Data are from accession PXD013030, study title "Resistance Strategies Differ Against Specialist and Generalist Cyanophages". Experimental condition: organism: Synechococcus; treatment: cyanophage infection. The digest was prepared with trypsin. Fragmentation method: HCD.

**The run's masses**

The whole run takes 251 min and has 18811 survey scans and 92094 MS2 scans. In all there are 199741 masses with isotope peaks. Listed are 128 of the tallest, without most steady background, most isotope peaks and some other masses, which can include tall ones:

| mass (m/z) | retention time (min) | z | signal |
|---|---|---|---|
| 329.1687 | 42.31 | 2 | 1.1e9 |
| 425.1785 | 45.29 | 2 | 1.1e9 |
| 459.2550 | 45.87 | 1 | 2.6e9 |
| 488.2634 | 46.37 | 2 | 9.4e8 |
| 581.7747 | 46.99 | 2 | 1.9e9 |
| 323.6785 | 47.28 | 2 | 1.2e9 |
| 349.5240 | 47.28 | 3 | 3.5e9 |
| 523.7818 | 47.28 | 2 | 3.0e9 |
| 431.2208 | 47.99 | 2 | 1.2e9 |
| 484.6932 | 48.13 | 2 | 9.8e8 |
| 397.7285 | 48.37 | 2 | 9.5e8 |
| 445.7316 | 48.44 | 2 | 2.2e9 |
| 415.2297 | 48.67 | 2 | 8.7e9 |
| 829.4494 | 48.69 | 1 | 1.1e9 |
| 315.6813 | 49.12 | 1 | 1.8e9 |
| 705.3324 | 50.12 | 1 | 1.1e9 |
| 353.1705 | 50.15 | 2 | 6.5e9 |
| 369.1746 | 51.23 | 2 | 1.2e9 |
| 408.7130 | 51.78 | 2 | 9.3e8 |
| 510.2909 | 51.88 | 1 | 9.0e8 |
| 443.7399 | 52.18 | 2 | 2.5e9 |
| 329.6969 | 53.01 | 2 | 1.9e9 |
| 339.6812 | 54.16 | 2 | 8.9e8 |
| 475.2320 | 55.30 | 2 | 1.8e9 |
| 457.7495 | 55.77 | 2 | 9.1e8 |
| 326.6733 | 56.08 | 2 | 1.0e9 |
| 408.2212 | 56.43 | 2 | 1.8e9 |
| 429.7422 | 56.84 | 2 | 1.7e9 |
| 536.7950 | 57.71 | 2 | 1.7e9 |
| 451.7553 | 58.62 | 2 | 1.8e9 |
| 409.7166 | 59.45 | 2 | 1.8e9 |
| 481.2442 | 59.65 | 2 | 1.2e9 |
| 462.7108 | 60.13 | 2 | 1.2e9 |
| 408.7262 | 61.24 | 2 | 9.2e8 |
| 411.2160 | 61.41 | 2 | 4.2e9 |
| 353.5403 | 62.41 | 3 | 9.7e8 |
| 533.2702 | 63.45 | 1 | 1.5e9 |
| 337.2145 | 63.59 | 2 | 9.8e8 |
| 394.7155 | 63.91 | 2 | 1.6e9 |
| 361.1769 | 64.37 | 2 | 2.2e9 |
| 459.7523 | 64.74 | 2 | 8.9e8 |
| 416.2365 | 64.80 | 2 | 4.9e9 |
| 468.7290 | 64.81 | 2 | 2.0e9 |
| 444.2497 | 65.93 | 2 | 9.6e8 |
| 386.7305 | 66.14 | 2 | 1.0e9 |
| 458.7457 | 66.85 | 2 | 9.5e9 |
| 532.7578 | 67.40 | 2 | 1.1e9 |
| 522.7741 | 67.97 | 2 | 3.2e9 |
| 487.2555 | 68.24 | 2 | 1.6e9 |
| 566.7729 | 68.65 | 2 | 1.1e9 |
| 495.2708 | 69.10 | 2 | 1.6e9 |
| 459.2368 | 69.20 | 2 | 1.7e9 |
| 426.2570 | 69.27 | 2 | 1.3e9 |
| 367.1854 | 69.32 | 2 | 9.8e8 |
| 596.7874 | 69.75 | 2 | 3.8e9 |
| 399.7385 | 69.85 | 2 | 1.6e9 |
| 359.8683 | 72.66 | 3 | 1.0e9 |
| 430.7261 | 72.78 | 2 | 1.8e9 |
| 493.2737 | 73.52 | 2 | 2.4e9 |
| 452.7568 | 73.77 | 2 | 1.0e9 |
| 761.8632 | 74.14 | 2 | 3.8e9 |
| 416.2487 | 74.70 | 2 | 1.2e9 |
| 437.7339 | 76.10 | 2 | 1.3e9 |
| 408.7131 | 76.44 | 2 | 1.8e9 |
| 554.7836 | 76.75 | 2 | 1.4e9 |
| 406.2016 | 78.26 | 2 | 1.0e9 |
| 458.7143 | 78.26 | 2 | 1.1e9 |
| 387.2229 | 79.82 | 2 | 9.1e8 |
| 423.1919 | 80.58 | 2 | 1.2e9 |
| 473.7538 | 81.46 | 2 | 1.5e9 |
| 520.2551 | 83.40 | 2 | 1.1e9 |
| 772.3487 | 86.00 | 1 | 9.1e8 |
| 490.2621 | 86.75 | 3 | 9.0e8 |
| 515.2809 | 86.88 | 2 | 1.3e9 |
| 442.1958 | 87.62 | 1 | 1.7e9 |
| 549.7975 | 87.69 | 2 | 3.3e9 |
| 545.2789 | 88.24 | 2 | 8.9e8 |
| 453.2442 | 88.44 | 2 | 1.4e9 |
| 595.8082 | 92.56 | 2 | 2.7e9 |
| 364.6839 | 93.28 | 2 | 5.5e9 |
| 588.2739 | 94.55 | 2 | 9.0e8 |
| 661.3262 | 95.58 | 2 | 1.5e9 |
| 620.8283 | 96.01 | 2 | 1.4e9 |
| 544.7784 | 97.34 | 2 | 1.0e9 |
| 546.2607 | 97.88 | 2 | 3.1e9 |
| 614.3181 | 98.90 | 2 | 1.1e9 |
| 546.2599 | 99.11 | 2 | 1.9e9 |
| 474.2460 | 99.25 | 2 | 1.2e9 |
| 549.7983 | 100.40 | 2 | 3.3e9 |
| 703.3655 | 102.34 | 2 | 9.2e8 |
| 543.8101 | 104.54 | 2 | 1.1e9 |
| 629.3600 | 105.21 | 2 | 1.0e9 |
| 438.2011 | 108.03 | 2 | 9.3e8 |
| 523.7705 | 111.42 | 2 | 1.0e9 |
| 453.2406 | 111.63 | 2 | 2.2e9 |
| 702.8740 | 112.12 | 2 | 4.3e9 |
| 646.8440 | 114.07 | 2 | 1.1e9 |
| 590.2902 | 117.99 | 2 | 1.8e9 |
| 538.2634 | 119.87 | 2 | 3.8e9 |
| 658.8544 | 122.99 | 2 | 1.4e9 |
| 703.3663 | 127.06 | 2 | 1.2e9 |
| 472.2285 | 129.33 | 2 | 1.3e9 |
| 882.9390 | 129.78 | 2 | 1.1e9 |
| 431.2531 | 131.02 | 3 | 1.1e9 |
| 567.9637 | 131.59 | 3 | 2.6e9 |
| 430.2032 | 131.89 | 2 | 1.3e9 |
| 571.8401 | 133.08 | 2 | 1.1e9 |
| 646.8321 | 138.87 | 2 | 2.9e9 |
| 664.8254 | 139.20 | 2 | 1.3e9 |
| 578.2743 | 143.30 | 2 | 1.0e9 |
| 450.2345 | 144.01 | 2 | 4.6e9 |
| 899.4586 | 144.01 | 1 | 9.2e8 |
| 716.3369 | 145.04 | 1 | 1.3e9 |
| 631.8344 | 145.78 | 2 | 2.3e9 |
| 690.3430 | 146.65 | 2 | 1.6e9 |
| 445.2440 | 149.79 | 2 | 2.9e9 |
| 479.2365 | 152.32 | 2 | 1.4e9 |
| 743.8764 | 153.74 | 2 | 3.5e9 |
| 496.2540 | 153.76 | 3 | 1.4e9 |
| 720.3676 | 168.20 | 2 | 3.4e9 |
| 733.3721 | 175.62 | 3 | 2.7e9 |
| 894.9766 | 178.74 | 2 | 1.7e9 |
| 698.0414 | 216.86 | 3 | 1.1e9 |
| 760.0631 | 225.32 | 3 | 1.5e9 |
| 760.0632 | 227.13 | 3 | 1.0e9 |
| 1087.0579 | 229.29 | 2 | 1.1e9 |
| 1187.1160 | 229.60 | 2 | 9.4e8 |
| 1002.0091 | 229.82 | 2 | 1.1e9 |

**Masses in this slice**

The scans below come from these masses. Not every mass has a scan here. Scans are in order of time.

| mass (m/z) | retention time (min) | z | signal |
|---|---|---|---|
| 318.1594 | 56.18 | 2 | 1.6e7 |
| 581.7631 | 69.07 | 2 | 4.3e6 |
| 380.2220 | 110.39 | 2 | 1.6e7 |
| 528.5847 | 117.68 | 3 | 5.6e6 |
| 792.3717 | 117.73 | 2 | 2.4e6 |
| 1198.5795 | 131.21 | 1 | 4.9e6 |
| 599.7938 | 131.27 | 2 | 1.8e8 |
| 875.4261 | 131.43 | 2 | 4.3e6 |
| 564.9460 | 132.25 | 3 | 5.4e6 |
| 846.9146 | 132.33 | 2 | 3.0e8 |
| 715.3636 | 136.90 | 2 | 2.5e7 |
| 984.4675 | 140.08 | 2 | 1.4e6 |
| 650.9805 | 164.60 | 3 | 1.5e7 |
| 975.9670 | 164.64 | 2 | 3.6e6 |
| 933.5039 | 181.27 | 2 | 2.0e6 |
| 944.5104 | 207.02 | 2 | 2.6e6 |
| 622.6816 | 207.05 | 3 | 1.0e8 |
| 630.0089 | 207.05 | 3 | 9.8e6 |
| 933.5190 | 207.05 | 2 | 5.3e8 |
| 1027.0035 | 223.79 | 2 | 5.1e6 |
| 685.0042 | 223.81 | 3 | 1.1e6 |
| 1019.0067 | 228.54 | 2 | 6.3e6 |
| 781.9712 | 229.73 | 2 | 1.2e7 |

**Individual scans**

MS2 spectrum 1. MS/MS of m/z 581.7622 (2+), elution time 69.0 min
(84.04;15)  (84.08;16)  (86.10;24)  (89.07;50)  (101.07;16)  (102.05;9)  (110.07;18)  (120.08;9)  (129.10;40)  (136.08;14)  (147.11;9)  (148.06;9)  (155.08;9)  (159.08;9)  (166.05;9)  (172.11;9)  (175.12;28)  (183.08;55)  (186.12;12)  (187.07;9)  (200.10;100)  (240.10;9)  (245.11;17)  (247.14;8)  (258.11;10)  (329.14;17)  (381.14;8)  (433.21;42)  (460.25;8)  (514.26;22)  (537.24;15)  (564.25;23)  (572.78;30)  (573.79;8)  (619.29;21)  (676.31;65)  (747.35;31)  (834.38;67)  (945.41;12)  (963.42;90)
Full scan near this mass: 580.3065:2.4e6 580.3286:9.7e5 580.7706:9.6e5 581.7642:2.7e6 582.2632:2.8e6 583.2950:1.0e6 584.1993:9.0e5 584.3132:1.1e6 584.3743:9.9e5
Candidate: AQESAGWGSNR, confident, 99%
Fragment ions: 175.12 is y1+ +R; 433.21 is y4+ +GSN; 619.29 is y5+ +W; 676.31 is y6+ +G; 747.35 is y7+ +A; 834.38 is y8+ +S; 963.42 is y9+ +E; 200.10 is b2+ +AQ; 329.14 is b3+ +E; 945.41 is y9-H2O+; 537.24 is y10-H2O++; 183.08 is b2-NH3+; 172.11 is a2+; 159.08 is int SA; 240.10 is int QE-H2O; 258.11 is int QE; 84.04 is imm E-H2O; 101.07 is imm Q; 102.05 is imm E

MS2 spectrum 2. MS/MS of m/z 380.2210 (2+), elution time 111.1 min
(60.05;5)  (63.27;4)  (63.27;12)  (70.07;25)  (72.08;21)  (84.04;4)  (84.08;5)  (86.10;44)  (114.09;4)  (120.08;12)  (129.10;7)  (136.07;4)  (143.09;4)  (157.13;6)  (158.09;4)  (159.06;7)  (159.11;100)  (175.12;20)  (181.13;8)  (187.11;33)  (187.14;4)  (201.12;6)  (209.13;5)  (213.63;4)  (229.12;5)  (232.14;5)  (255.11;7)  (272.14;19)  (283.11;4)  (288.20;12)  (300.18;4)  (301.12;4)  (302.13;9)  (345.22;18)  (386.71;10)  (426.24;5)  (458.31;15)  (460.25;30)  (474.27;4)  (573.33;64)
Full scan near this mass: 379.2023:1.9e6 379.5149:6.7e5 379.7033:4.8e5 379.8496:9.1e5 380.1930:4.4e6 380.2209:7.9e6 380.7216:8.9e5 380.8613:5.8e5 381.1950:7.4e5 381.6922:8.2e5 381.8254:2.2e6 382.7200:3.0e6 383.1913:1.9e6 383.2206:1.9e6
Candidate: [Carbamidomethyl]-ITGNIGK, unlikely, 35% / SVVLEGR, unlikely, 5%
More than one peptide fits the precursor and some of the fragments.
Fragment ions for the leading candidate: 129.10 is y1-H2O+; 187.11 is y2-NH3+; 84.08 is imm K-NH3; 86.10 is imm L/I

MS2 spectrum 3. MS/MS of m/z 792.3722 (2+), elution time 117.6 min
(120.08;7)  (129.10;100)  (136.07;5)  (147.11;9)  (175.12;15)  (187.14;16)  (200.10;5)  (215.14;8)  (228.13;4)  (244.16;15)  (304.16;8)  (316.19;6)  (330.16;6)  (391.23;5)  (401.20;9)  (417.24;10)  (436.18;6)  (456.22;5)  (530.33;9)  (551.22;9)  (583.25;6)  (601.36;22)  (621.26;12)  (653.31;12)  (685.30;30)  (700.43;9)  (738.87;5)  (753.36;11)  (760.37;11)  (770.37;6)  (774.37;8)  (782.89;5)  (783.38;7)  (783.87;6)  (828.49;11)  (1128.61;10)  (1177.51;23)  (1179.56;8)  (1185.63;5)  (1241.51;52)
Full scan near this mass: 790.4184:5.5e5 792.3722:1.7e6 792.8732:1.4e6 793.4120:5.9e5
Candidate: TLKPEM[Oxidation]DGLFC[Carbamidomethyl]EK, confident, 99%
Fragment ions: 147.11 is y1+ +K; 436.18 is y3+ +C[Carbamidomethyl]E; 583.25 is y4+ +F; 753.36 is y6+ +GL; 1241.51 is y10+; 621.26 is y10++; 685.30 is y11++ +K; 215.14 is b2+ +TL; 129.10 is y1-H2O+; 1177.51 is y10-CH4SO+; 653.31 is y11-CH4SO++; 187.14 is a2+; 760.37 is precursor-CH4SO++; 120.08 is imm F

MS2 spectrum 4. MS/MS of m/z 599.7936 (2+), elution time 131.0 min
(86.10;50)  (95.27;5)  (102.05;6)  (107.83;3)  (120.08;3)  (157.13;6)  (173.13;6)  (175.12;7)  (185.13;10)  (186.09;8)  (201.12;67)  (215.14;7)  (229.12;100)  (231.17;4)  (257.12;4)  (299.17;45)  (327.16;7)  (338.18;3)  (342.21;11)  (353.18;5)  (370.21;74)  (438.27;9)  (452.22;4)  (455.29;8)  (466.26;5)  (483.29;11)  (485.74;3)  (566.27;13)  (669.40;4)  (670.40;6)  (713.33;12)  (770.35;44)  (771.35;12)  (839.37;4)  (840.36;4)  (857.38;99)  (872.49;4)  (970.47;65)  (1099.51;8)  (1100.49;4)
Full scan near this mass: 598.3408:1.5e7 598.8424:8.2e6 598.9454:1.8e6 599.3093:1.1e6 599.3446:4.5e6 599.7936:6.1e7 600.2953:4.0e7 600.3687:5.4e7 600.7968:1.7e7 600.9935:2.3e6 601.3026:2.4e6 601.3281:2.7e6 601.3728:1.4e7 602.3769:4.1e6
Candidate: VEISGFNNYR, confident, 99%
Fragment ions: 175.12 is y1+ +R; 338.18 is y2+ +Y; 452.22 is y3+ +N; 566.27 is y4+ +N; 713.33 is y5+ +F; 770.35 is y6+ +G; 857.38 is y7+ +S; 970.47 is y8+ +I; 485.74 is y8++; 1099.51 is y9+ +E; 229.12 is b2+ +VE; 839.37 is y7-H2O+; 840.36 is y7-NH3+; 201.12 is a2+; 86.10 is imm L/I; 102.05 is imm E; 120.08 is imm F

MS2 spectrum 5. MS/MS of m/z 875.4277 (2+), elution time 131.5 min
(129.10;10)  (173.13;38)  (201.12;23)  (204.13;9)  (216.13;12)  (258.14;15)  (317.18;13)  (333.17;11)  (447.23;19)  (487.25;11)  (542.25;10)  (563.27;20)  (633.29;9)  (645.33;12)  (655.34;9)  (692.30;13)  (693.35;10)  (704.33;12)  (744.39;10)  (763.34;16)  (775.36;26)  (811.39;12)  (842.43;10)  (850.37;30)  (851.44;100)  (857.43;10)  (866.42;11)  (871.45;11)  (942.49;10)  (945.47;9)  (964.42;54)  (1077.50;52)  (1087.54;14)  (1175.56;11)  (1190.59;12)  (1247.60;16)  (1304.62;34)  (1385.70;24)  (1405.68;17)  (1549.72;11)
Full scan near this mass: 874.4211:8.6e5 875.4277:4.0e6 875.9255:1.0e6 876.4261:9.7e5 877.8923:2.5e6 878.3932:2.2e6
Candidate: SIGSTGGLLNSAETEE[Carbamidomethyl]K, possible, 40% / SIGSTGGLLNSAETEEK[Carbamidomethyl], unlikely, 35%
Same sequence; the site is what is uncertain.
Fragment ions for the leading candidate: 333.17 is y2+ +E[Carbamidomethyl]K; 563.27 is y4+ +TE; 692.30 is y5+ +E; 763.34 is y6+ +A; 850.37 is y7+ +S; 964.42 is y8+ +N; 1077.50 is y9+ +L; 1190.59 is y10+ +L; 1247.60 is y11+ +G; 1304.62 is y12+ +G; 1405.68 is y13+ +T; 1549.72 is y15+ +GS; 775.36 is y15++; 201.12 is b2+ +SI; 258.14 is b3+ +G; 129.10 is y1-H2O+; 542.25 is b7-H2O+; 655.34 is b8-H2O+; 173.13 is a2+; 866.42 is precursor-H2O++

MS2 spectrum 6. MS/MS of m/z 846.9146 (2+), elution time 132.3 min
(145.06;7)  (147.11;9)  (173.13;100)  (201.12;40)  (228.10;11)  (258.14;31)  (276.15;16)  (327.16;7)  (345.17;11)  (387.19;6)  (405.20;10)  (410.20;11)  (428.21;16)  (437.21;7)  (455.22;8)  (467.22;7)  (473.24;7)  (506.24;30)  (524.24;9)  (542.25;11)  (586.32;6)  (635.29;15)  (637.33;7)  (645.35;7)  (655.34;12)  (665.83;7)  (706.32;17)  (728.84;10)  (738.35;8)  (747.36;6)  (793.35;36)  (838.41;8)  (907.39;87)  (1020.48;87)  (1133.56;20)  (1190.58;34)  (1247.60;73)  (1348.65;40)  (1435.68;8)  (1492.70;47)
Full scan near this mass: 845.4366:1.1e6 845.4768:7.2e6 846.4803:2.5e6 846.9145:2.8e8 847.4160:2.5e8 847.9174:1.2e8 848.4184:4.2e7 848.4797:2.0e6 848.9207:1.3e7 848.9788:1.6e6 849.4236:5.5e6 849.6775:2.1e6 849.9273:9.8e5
Candidate: SIGSTGGLLNSAETEEK, confident, 99%
Fragment ions: 147.11 is y1+ +K; 276.15 is y2+ +E; 405.20 is y3+ +E; 506.24 is y4+ +T; 635.29 is y5+ +E; 706.32 is y6+ +A; 793.35 is y7+ +S; 907.39 is y8+ +N; 1020.48 is y9+ +L; 1133.56 is y10+ +L; 1190.58 is y11+ +G; 1247.60 is y12+ +G; 1348.65 is y13+ +T; 1435.68 is y14+ +S; 1492.70 is y15+ +G; 201.12 is b2+ +SI; 258.14 is b3+ +G; 345.17 is b4+ +S; 387.19 is y3-H2O+; 665.83 is y13-H2O++; 738.35 is y15-NH3++; 327.16 is b4-H2O+; 428.21 is b5-H2O+; 542.25 is b7-H2O+; 655.34 is b8-H2O+; 173.13 is a2+; 145.06 is int GS

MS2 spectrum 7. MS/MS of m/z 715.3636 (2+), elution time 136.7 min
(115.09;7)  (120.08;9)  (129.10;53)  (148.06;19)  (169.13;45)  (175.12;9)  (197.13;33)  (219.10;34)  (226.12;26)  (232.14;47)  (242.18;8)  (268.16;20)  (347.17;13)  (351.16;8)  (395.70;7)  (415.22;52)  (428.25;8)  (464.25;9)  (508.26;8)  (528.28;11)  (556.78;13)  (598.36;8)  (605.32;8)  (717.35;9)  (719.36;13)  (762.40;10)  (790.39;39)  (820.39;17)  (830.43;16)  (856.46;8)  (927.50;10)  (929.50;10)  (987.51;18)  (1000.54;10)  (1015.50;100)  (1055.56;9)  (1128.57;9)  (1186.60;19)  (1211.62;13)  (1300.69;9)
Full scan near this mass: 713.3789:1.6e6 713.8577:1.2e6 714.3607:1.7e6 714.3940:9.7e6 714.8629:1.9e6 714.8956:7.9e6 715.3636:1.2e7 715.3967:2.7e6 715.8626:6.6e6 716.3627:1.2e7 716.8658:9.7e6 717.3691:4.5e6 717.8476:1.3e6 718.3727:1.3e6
Candidate: no peptide assigned

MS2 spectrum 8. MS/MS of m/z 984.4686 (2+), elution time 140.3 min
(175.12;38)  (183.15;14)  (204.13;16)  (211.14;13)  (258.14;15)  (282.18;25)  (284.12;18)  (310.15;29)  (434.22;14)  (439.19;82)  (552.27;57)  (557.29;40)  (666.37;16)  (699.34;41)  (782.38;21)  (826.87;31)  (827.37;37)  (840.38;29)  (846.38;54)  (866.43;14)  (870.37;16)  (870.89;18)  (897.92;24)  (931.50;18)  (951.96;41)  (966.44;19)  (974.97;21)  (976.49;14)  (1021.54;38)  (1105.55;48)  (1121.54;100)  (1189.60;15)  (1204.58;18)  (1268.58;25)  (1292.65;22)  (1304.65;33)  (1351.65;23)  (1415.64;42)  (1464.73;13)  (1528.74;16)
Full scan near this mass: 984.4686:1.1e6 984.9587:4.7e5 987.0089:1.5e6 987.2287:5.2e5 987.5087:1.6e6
Candidate: ATHEIFM[Oxidation]PALSSTMTEGK via the M+1 peak, confident, 99%
Fragment ions: 204.13 is y2+ +GK; 434.22 is y4+ +TE; 1121.54 is y11+; 1268.58 is y12+ +M[Oxidation]; 1415.64 is y13+ +F; 1528.74 is y14+ +I; 897.92 is y16++ +HE; 310.15 is b3+ +ATH; 439.19 is b4+ +E; 552.27 is b5+ +I; 699.34 is b6+ +F; 846.38 is b7+ +M[Oxidation]; 1204.58 is y12-CH4SO+; 1351.65 is y13-CH4SO+; 1464.73 is y14-CH4SO+; 782.38 is b7-CH4SO+; 951.96 is precursor-CH4SO++; 282.18 is int PAL; 557.29 is int PALSST

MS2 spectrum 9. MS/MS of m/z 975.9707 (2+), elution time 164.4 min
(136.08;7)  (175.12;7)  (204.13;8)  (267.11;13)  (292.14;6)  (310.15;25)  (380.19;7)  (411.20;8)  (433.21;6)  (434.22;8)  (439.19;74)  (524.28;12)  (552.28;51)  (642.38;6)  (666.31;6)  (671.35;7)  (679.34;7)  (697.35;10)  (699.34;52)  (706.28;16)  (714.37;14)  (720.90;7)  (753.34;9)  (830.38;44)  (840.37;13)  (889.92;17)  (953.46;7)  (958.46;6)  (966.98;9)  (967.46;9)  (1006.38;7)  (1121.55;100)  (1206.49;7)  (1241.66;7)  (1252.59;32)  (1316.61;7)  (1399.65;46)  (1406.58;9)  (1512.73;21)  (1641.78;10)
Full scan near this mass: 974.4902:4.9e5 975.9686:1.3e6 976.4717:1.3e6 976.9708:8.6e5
Candidate: ATHEIFMPALSSTMTEGK, confident, 99%
Fragment ions: 204.13 is y2+ +GK; 434.22 is y4+ +TE; 666.31 is y6+ +TM; 753.34 is y7+ +S; 840.37 is y8+ +S; 953.46 is y9+ +L; 1121.55 is y11+ +PA; 1252.59 is y12+ +M; 1399.65 is y13+ +F; 1512.73 is y14+ +I; 1641.78 is y15+ +E; 889.92 is y16++ +H; 310.15 is b3+ +ATH; 439.19 is b4+ +E; 552.28 is b5+ +I; 699.34 is b6+ +F; 830.38 is b7+ +M; 292.14 is b3-H2O+; 411.20 is a4+; 524.28 is a5+; 671.35 is a6+; 267.11 is int HE; 380.19 is int HEI

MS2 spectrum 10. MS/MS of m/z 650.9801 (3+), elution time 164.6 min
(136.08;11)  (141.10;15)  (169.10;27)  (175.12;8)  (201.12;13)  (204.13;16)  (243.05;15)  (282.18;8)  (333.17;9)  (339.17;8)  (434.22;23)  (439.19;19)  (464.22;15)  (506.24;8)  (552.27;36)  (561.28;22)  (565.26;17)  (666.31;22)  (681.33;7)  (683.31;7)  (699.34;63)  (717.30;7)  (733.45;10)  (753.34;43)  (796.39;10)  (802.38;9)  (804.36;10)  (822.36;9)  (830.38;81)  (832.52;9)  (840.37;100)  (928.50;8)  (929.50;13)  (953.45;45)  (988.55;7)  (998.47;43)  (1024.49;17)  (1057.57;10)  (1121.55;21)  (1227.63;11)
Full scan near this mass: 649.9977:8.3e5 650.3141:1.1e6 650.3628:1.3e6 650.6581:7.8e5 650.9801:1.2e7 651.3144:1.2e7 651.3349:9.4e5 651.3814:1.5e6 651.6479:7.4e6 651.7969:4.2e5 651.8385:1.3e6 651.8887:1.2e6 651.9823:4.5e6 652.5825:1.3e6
Same neutral mass as scan 9, at another charge and at about the same time. Recurring here: scan 9's b7+, y2+, y4+, y6+, y7+, y8+, y9+ and y11+.
Candidate: ATHEIFMPALSSTMTEGK, confident, 99%
Fragment ions: 204.13 is y2+ +GK; 333.17 is y3+ +E; 434.22 is y4+ +T; 565.26 is y5+ +M; 666.31 is y6+ +T; 753.34 is y7+ +S; 840.37 is y8+ +S; 953.45 is y9+ +L; 1024.49 is y10+ +A; 1121.55 is y11+ +P; 561.28 is y11++; 439.19 is b4+; 552.27 is b5+ +I; 699.34 is b6+ +F; 830.38 is b7+ +M; 464.22 is b8++ +P; 998.47 is b9+ +A; 822.36 is y8-H2O+; 681.33 is b6-H2O+; 802.38 is a7+; 141.10 is int PA-CO; 169.10 is int PA; 201.12 is int LS; 282.18 is int PAL

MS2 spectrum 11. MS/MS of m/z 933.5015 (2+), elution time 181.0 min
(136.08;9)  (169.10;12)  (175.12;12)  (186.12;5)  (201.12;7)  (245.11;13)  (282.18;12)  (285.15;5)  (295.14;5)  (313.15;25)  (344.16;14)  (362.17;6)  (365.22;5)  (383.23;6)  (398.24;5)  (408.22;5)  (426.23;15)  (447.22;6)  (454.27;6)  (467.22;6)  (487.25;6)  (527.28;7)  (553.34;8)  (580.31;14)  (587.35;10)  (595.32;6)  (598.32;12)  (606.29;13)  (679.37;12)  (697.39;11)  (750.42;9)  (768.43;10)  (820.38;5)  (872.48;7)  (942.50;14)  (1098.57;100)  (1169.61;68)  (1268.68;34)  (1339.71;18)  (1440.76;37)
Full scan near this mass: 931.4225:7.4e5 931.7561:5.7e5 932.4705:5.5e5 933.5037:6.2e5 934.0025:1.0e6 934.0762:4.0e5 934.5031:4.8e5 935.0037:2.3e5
Candidate: GSPAITAVAPEGLDAEVLR, confident, 99%
Fragment ions: 175.12 is y1+ +R; 587.35 is y5+; 872.48 is y8+ +GLD; 1098.57 is y10+ +PE; 1169.61 is y11+ +A; 1268.68 is y12+ +V; 1339.71 is y13+ +A; 1440.76 is y14+ +T; 313.15 is b4+; 426.23 is b5+ +I; 527.28 is b6+ +T; 598.32 is b7+ +A; 697.39 is b8+ +V; 768.43 is b9+ +A; 295.14 is b4-H2O+; 408.22 is b5-H2O+; 580.31 is b7-H2O+; 679.37 is b8-H2O+; 750.42 is b9-H2O+; 285.15 is a4+; 169.10 is int PA; 282.18 is int PAI; 383.23 is int PAIT; 454.27 is int PAITA; 553.34 is int PAITAV

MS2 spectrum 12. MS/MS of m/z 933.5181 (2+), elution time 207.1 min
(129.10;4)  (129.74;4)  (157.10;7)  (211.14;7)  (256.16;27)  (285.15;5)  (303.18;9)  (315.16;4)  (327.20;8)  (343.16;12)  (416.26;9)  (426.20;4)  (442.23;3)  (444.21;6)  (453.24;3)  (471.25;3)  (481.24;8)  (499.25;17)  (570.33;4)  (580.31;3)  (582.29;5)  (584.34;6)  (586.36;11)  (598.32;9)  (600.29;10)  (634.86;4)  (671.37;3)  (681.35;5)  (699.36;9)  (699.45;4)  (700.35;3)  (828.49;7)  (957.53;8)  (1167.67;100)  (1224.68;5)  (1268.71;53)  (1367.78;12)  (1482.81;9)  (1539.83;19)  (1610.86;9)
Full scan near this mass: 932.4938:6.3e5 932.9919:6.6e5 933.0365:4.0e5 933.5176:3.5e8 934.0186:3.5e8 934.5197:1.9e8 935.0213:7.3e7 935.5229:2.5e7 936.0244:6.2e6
Candidate: GVVAGDRPQRLAETLQR, probable, 90%
Fragment ions: 303.18 is y2+ +QR; 416.26 is y3+ +L; 1367.78 is y11+; 1482.81 is y12+ +D; 1539.83 is y13+ +G; 1610.86 is y14+ +A; 157.10 is b2+ +GV; 256.16 is b3+ +V; 327.20 is b4+ +A; 499.25 is b6+ +GD; 481.24 is b6-H2O+; 129.10 is a2+; 471.25 is a6+; 343.16 is int VAGD

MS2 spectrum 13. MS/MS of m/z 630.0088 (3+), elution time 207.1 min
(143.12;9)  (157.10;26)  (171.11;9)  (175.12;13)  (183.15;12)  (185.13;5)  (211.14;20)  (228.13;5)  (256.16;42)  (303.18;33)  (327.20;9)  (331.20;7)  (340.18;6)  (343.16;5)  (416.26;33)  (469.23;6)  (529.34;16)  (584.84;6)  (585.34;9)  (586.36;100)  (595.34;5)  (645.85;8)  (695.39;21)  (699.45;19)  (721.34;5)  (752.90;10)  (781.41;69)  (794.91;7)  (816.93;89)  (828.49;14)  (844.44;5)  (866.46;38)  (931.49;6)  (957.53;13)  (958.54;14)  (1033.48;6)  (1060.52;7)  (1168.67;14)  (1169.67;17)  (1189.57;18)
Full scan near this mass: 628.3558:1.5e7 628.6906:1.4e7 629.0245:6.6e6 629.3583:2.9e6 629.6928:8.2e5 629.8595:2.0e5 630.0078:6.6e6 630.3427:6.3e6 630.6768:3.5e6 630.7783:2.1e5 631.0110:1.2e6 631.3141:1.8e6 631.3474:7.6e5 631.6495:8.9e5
Compared with scan 12, this peptide measures about 21.98 Da heavier. Recurring here: scan 12's b2+, b3+, b4+, y2+ and y3+.
Candidate: GVVAGDRPQRLAETLQR with a sodium ion in place of a proton (+21.982 Da) (unlocalised), probable, 90%
Fragment ions: 175.12 is y1+ +R; 303.18 is y2+ +Q; 416.26 is y3+ +L; 695.39 is y11++; 752.90 is y12++ +D; 781.41 is y13++ +G; 816.93 is y14++ +A; 866.46 is y15++ +V; 157.10 is b2+ +GV; 256.16 is b3+ +V; 327.20 is b4+ +A; 143.12 is int VA-CO; 171.11 is int VA; 185.13 is int LA; 228.13 is int VAG; 343.16 is int VAGD

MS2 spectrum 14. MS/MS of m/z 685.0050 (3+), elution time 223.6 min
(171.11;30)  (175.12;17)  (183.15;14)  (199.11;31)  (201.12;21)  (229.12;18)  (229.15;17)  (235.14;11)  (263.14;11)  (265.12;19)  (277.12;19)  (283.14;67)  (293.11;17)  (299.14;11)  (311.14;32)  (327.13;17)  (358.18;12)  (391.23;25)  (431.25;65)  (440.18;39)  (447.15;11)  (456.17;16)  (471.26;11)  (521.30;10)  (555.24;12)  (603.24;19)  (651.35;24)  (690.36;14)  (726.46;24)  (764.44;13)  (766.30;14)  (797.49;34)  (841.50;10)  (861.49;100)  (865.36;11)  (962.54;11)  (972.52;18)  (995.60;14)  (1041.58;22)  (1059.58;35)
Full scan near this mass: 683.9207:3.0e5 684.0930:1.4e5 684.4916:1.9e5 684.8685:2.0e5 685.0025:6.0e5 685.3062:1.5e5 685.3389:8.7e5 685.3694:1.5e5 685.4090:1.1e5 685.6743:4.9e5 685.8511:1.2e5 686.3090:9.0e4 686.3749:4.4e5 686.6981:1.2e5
Candidate: YFEYYVEPTPIM[Oxidation]LPFK, confident, 99%
Fragment ions: 391.23 is y3+ +PFK; 651.35 is y5+ +M[Oxidation]L; 764.44 is y6+ +I; 861.49 is y7+ +P; 431.25 is y7++; 962.54 is y8+ +T; 1059.58 is y9+ +P; 311.14 is b2+ +YF; 440.18 is b3+ +E; 603.24 is b4+ +Y; 766.30 is b5+ +Y; 865.36 is b6+ +V; 797.49 is y7-CH4SO+; 1041.58 is y9-H2O+; 521.30 is y9-H2O++; 283.14 is a2+; 171.11 is int PT-CO; 199.11 is int PT; 201.12 is int VE-CO; 229.12 is int VE; 235.14 is int YV-CO; 263.14 is int YV; 265.12 is int EY-CO; 277.12 is int FE; 293.11 is int EY; 299.14 is int YY-CO; 327.13 is int YY; 358.18 is int PIM[Oxidation]; 456.17 is int EYY; 471.26 is int PIM[Oxidation]L; 555.24 is int EYYV

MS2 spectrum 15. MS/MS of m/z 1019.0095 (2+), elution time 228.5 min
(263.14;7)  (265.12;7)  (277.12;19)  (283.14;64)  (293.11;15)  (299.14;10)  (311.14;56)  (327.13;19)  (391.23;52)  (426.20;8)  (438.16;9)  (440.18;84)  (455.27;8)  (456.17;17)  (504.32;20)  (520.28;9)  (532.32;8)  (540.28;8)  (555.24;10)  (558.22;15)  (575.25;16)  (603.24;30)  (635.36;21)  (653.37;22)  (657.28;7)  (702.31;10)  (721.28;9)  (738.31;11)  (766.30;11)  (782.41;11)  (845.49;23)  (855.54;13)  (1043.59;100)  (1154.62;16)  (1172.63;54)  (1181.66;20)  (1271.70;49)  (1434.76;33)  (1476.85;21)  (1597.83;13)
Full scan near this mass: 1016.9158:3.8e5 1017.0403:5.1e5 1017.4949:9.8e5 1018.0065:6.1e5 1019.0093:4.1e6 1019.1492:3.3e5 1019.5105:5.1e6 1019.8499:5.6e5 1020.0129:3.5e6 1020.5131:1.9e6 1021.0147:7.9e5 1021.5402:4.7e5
Against scan 14, this peptide measures about 15.99 Da lighter. Shared peaks include scan 14's b2+, b3+, b4+, b5+ and y3+. Moved by the same mass: that scan's y5+ to 635.36, y7+ to 845.49, y9+ to 1043.59.
Candidate: YFEYYVEPTPIMLPFK, confident, 99%
Fragment ions: 391.23 is y3+ +PFK; 504.32 is y4+ +L; 635.36 is y5+ +M; 845.49 is y7+ +PI; 1043.59 is y9+ +PT; 1172.63 is y10+ +E; 1271.70 is y11+ +V; 1434.76 is y12+ +Y; 1597.83 is y13+ +Y; 311.14 is b2+ +YF; 440.18 is b3+ +E; 603.24 is b4+ +Y; 766.30 is b5+ +Y; 1154.62 is y10-H2O+; 283.14 is a2+; 575.25 is a4+; 738.31 is a5+; 263.14 is int YV; 265.12 is int EY-CO; 277.12 is int FE; 293.11 is int EY; 299.14 is int YY-CO; 327.13 is int YY; 426.20 is int YYV; 438.16 is int EYY-H2O; 455.27 is int PIML; 456.17 is int EYY; 540.28 is int PTPIM; 555.24 is int EYYV; 653.37 is int PTPIML

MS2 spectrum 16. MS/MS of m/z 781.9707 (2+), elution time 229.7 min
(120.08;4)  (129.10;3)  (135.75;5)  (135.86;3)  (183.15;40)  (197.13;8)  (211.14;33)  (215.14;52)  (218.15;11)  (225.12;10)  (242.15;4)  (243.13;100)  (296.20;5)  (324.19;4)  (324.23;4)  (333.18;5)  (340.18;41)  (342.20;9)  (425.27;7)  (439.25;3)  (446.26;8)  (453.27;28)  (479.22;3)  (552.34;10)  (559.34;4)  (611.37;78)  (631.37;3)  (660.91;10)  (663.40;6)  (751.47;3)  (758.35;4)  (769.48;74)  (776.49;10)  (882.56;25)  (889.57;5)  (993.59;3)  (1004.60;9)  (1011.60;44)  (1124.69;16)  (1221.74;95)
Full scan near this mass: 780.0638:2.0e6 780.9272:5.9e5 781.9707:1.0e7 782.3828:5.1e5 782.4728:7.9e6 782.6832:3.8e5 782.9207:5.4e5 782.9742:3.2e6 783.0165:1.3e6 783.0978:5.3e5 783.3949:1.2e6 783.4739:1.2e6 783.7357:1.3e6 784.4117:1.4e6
Candidate: no reliable match

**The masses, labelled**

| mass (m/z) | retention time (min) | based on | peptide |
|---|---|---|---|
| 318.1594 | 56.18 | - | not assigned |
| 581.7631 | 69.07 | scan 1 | AQESAGWGSNR |
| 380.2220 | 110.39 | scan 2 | [Carbamidomethyl]-ITGNIGK (only a guess) |
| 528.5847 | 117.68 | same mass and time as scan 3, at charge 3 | TLKPEM[Oxidation]DGLFC[Carbamidomethyl]EK |
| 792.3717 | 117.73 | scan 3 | TLKPEM[Oxidation]DGLFC[Carbamidomethyl]EK |
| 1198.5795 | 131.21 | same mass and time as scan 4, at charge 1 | VEISGFNNYR |
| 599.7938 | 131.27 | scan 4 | VEISGFNNYR |
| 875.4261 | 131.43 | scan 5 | SIGSTGGLLNSAETEE[Carbamidomethyl]K (only a guess) |
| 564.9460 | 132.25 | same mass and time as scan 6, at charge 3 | SIGSTGGLLNSAETEEK |
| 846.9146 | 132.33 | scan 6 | SIGSTGGLLNSAETEEK |
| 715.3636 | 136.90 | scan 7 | not assigned |
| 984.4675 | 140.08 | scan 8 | ATHEIFM[Oxidation]PALSSTMTEGK via the M+1 peak |
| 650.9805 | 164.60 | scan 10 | ATHEIFMPALSSTMTEGK |
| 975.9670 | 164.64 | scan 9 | ATHEIFMPALSSTMTEGK |
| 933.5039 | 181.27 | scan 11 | GSPAITAVAPEGLDAEVLR |
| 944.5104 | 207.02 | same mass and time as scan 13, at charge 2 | GVVAGDRPQRLAETLQR with a sodium ion in place of a proton (+21.982 Da); the site is not settled |
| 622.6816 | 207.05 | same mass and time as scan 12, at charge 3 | GVVAGDRPQRLAETLQR |
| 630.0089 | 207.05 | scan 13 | GVVAGDRPQRLAETLQR + a sodium ion in place of a proton (+21.982 Da) (site open) |
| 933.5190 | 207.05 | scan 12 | GVVAGDRPQRLAETLQR |
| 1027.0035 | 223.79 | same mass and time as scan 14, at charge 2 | YFEYYVEPTPIM[Oxidation]LPFK |
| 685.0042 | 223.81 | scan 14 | YFEYYVEPTPIM[Oxidation]LPFK |
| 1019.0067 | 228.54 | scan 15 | YFEYYVEPTPIMLPFK |
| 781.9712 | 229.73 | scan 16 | not assigned |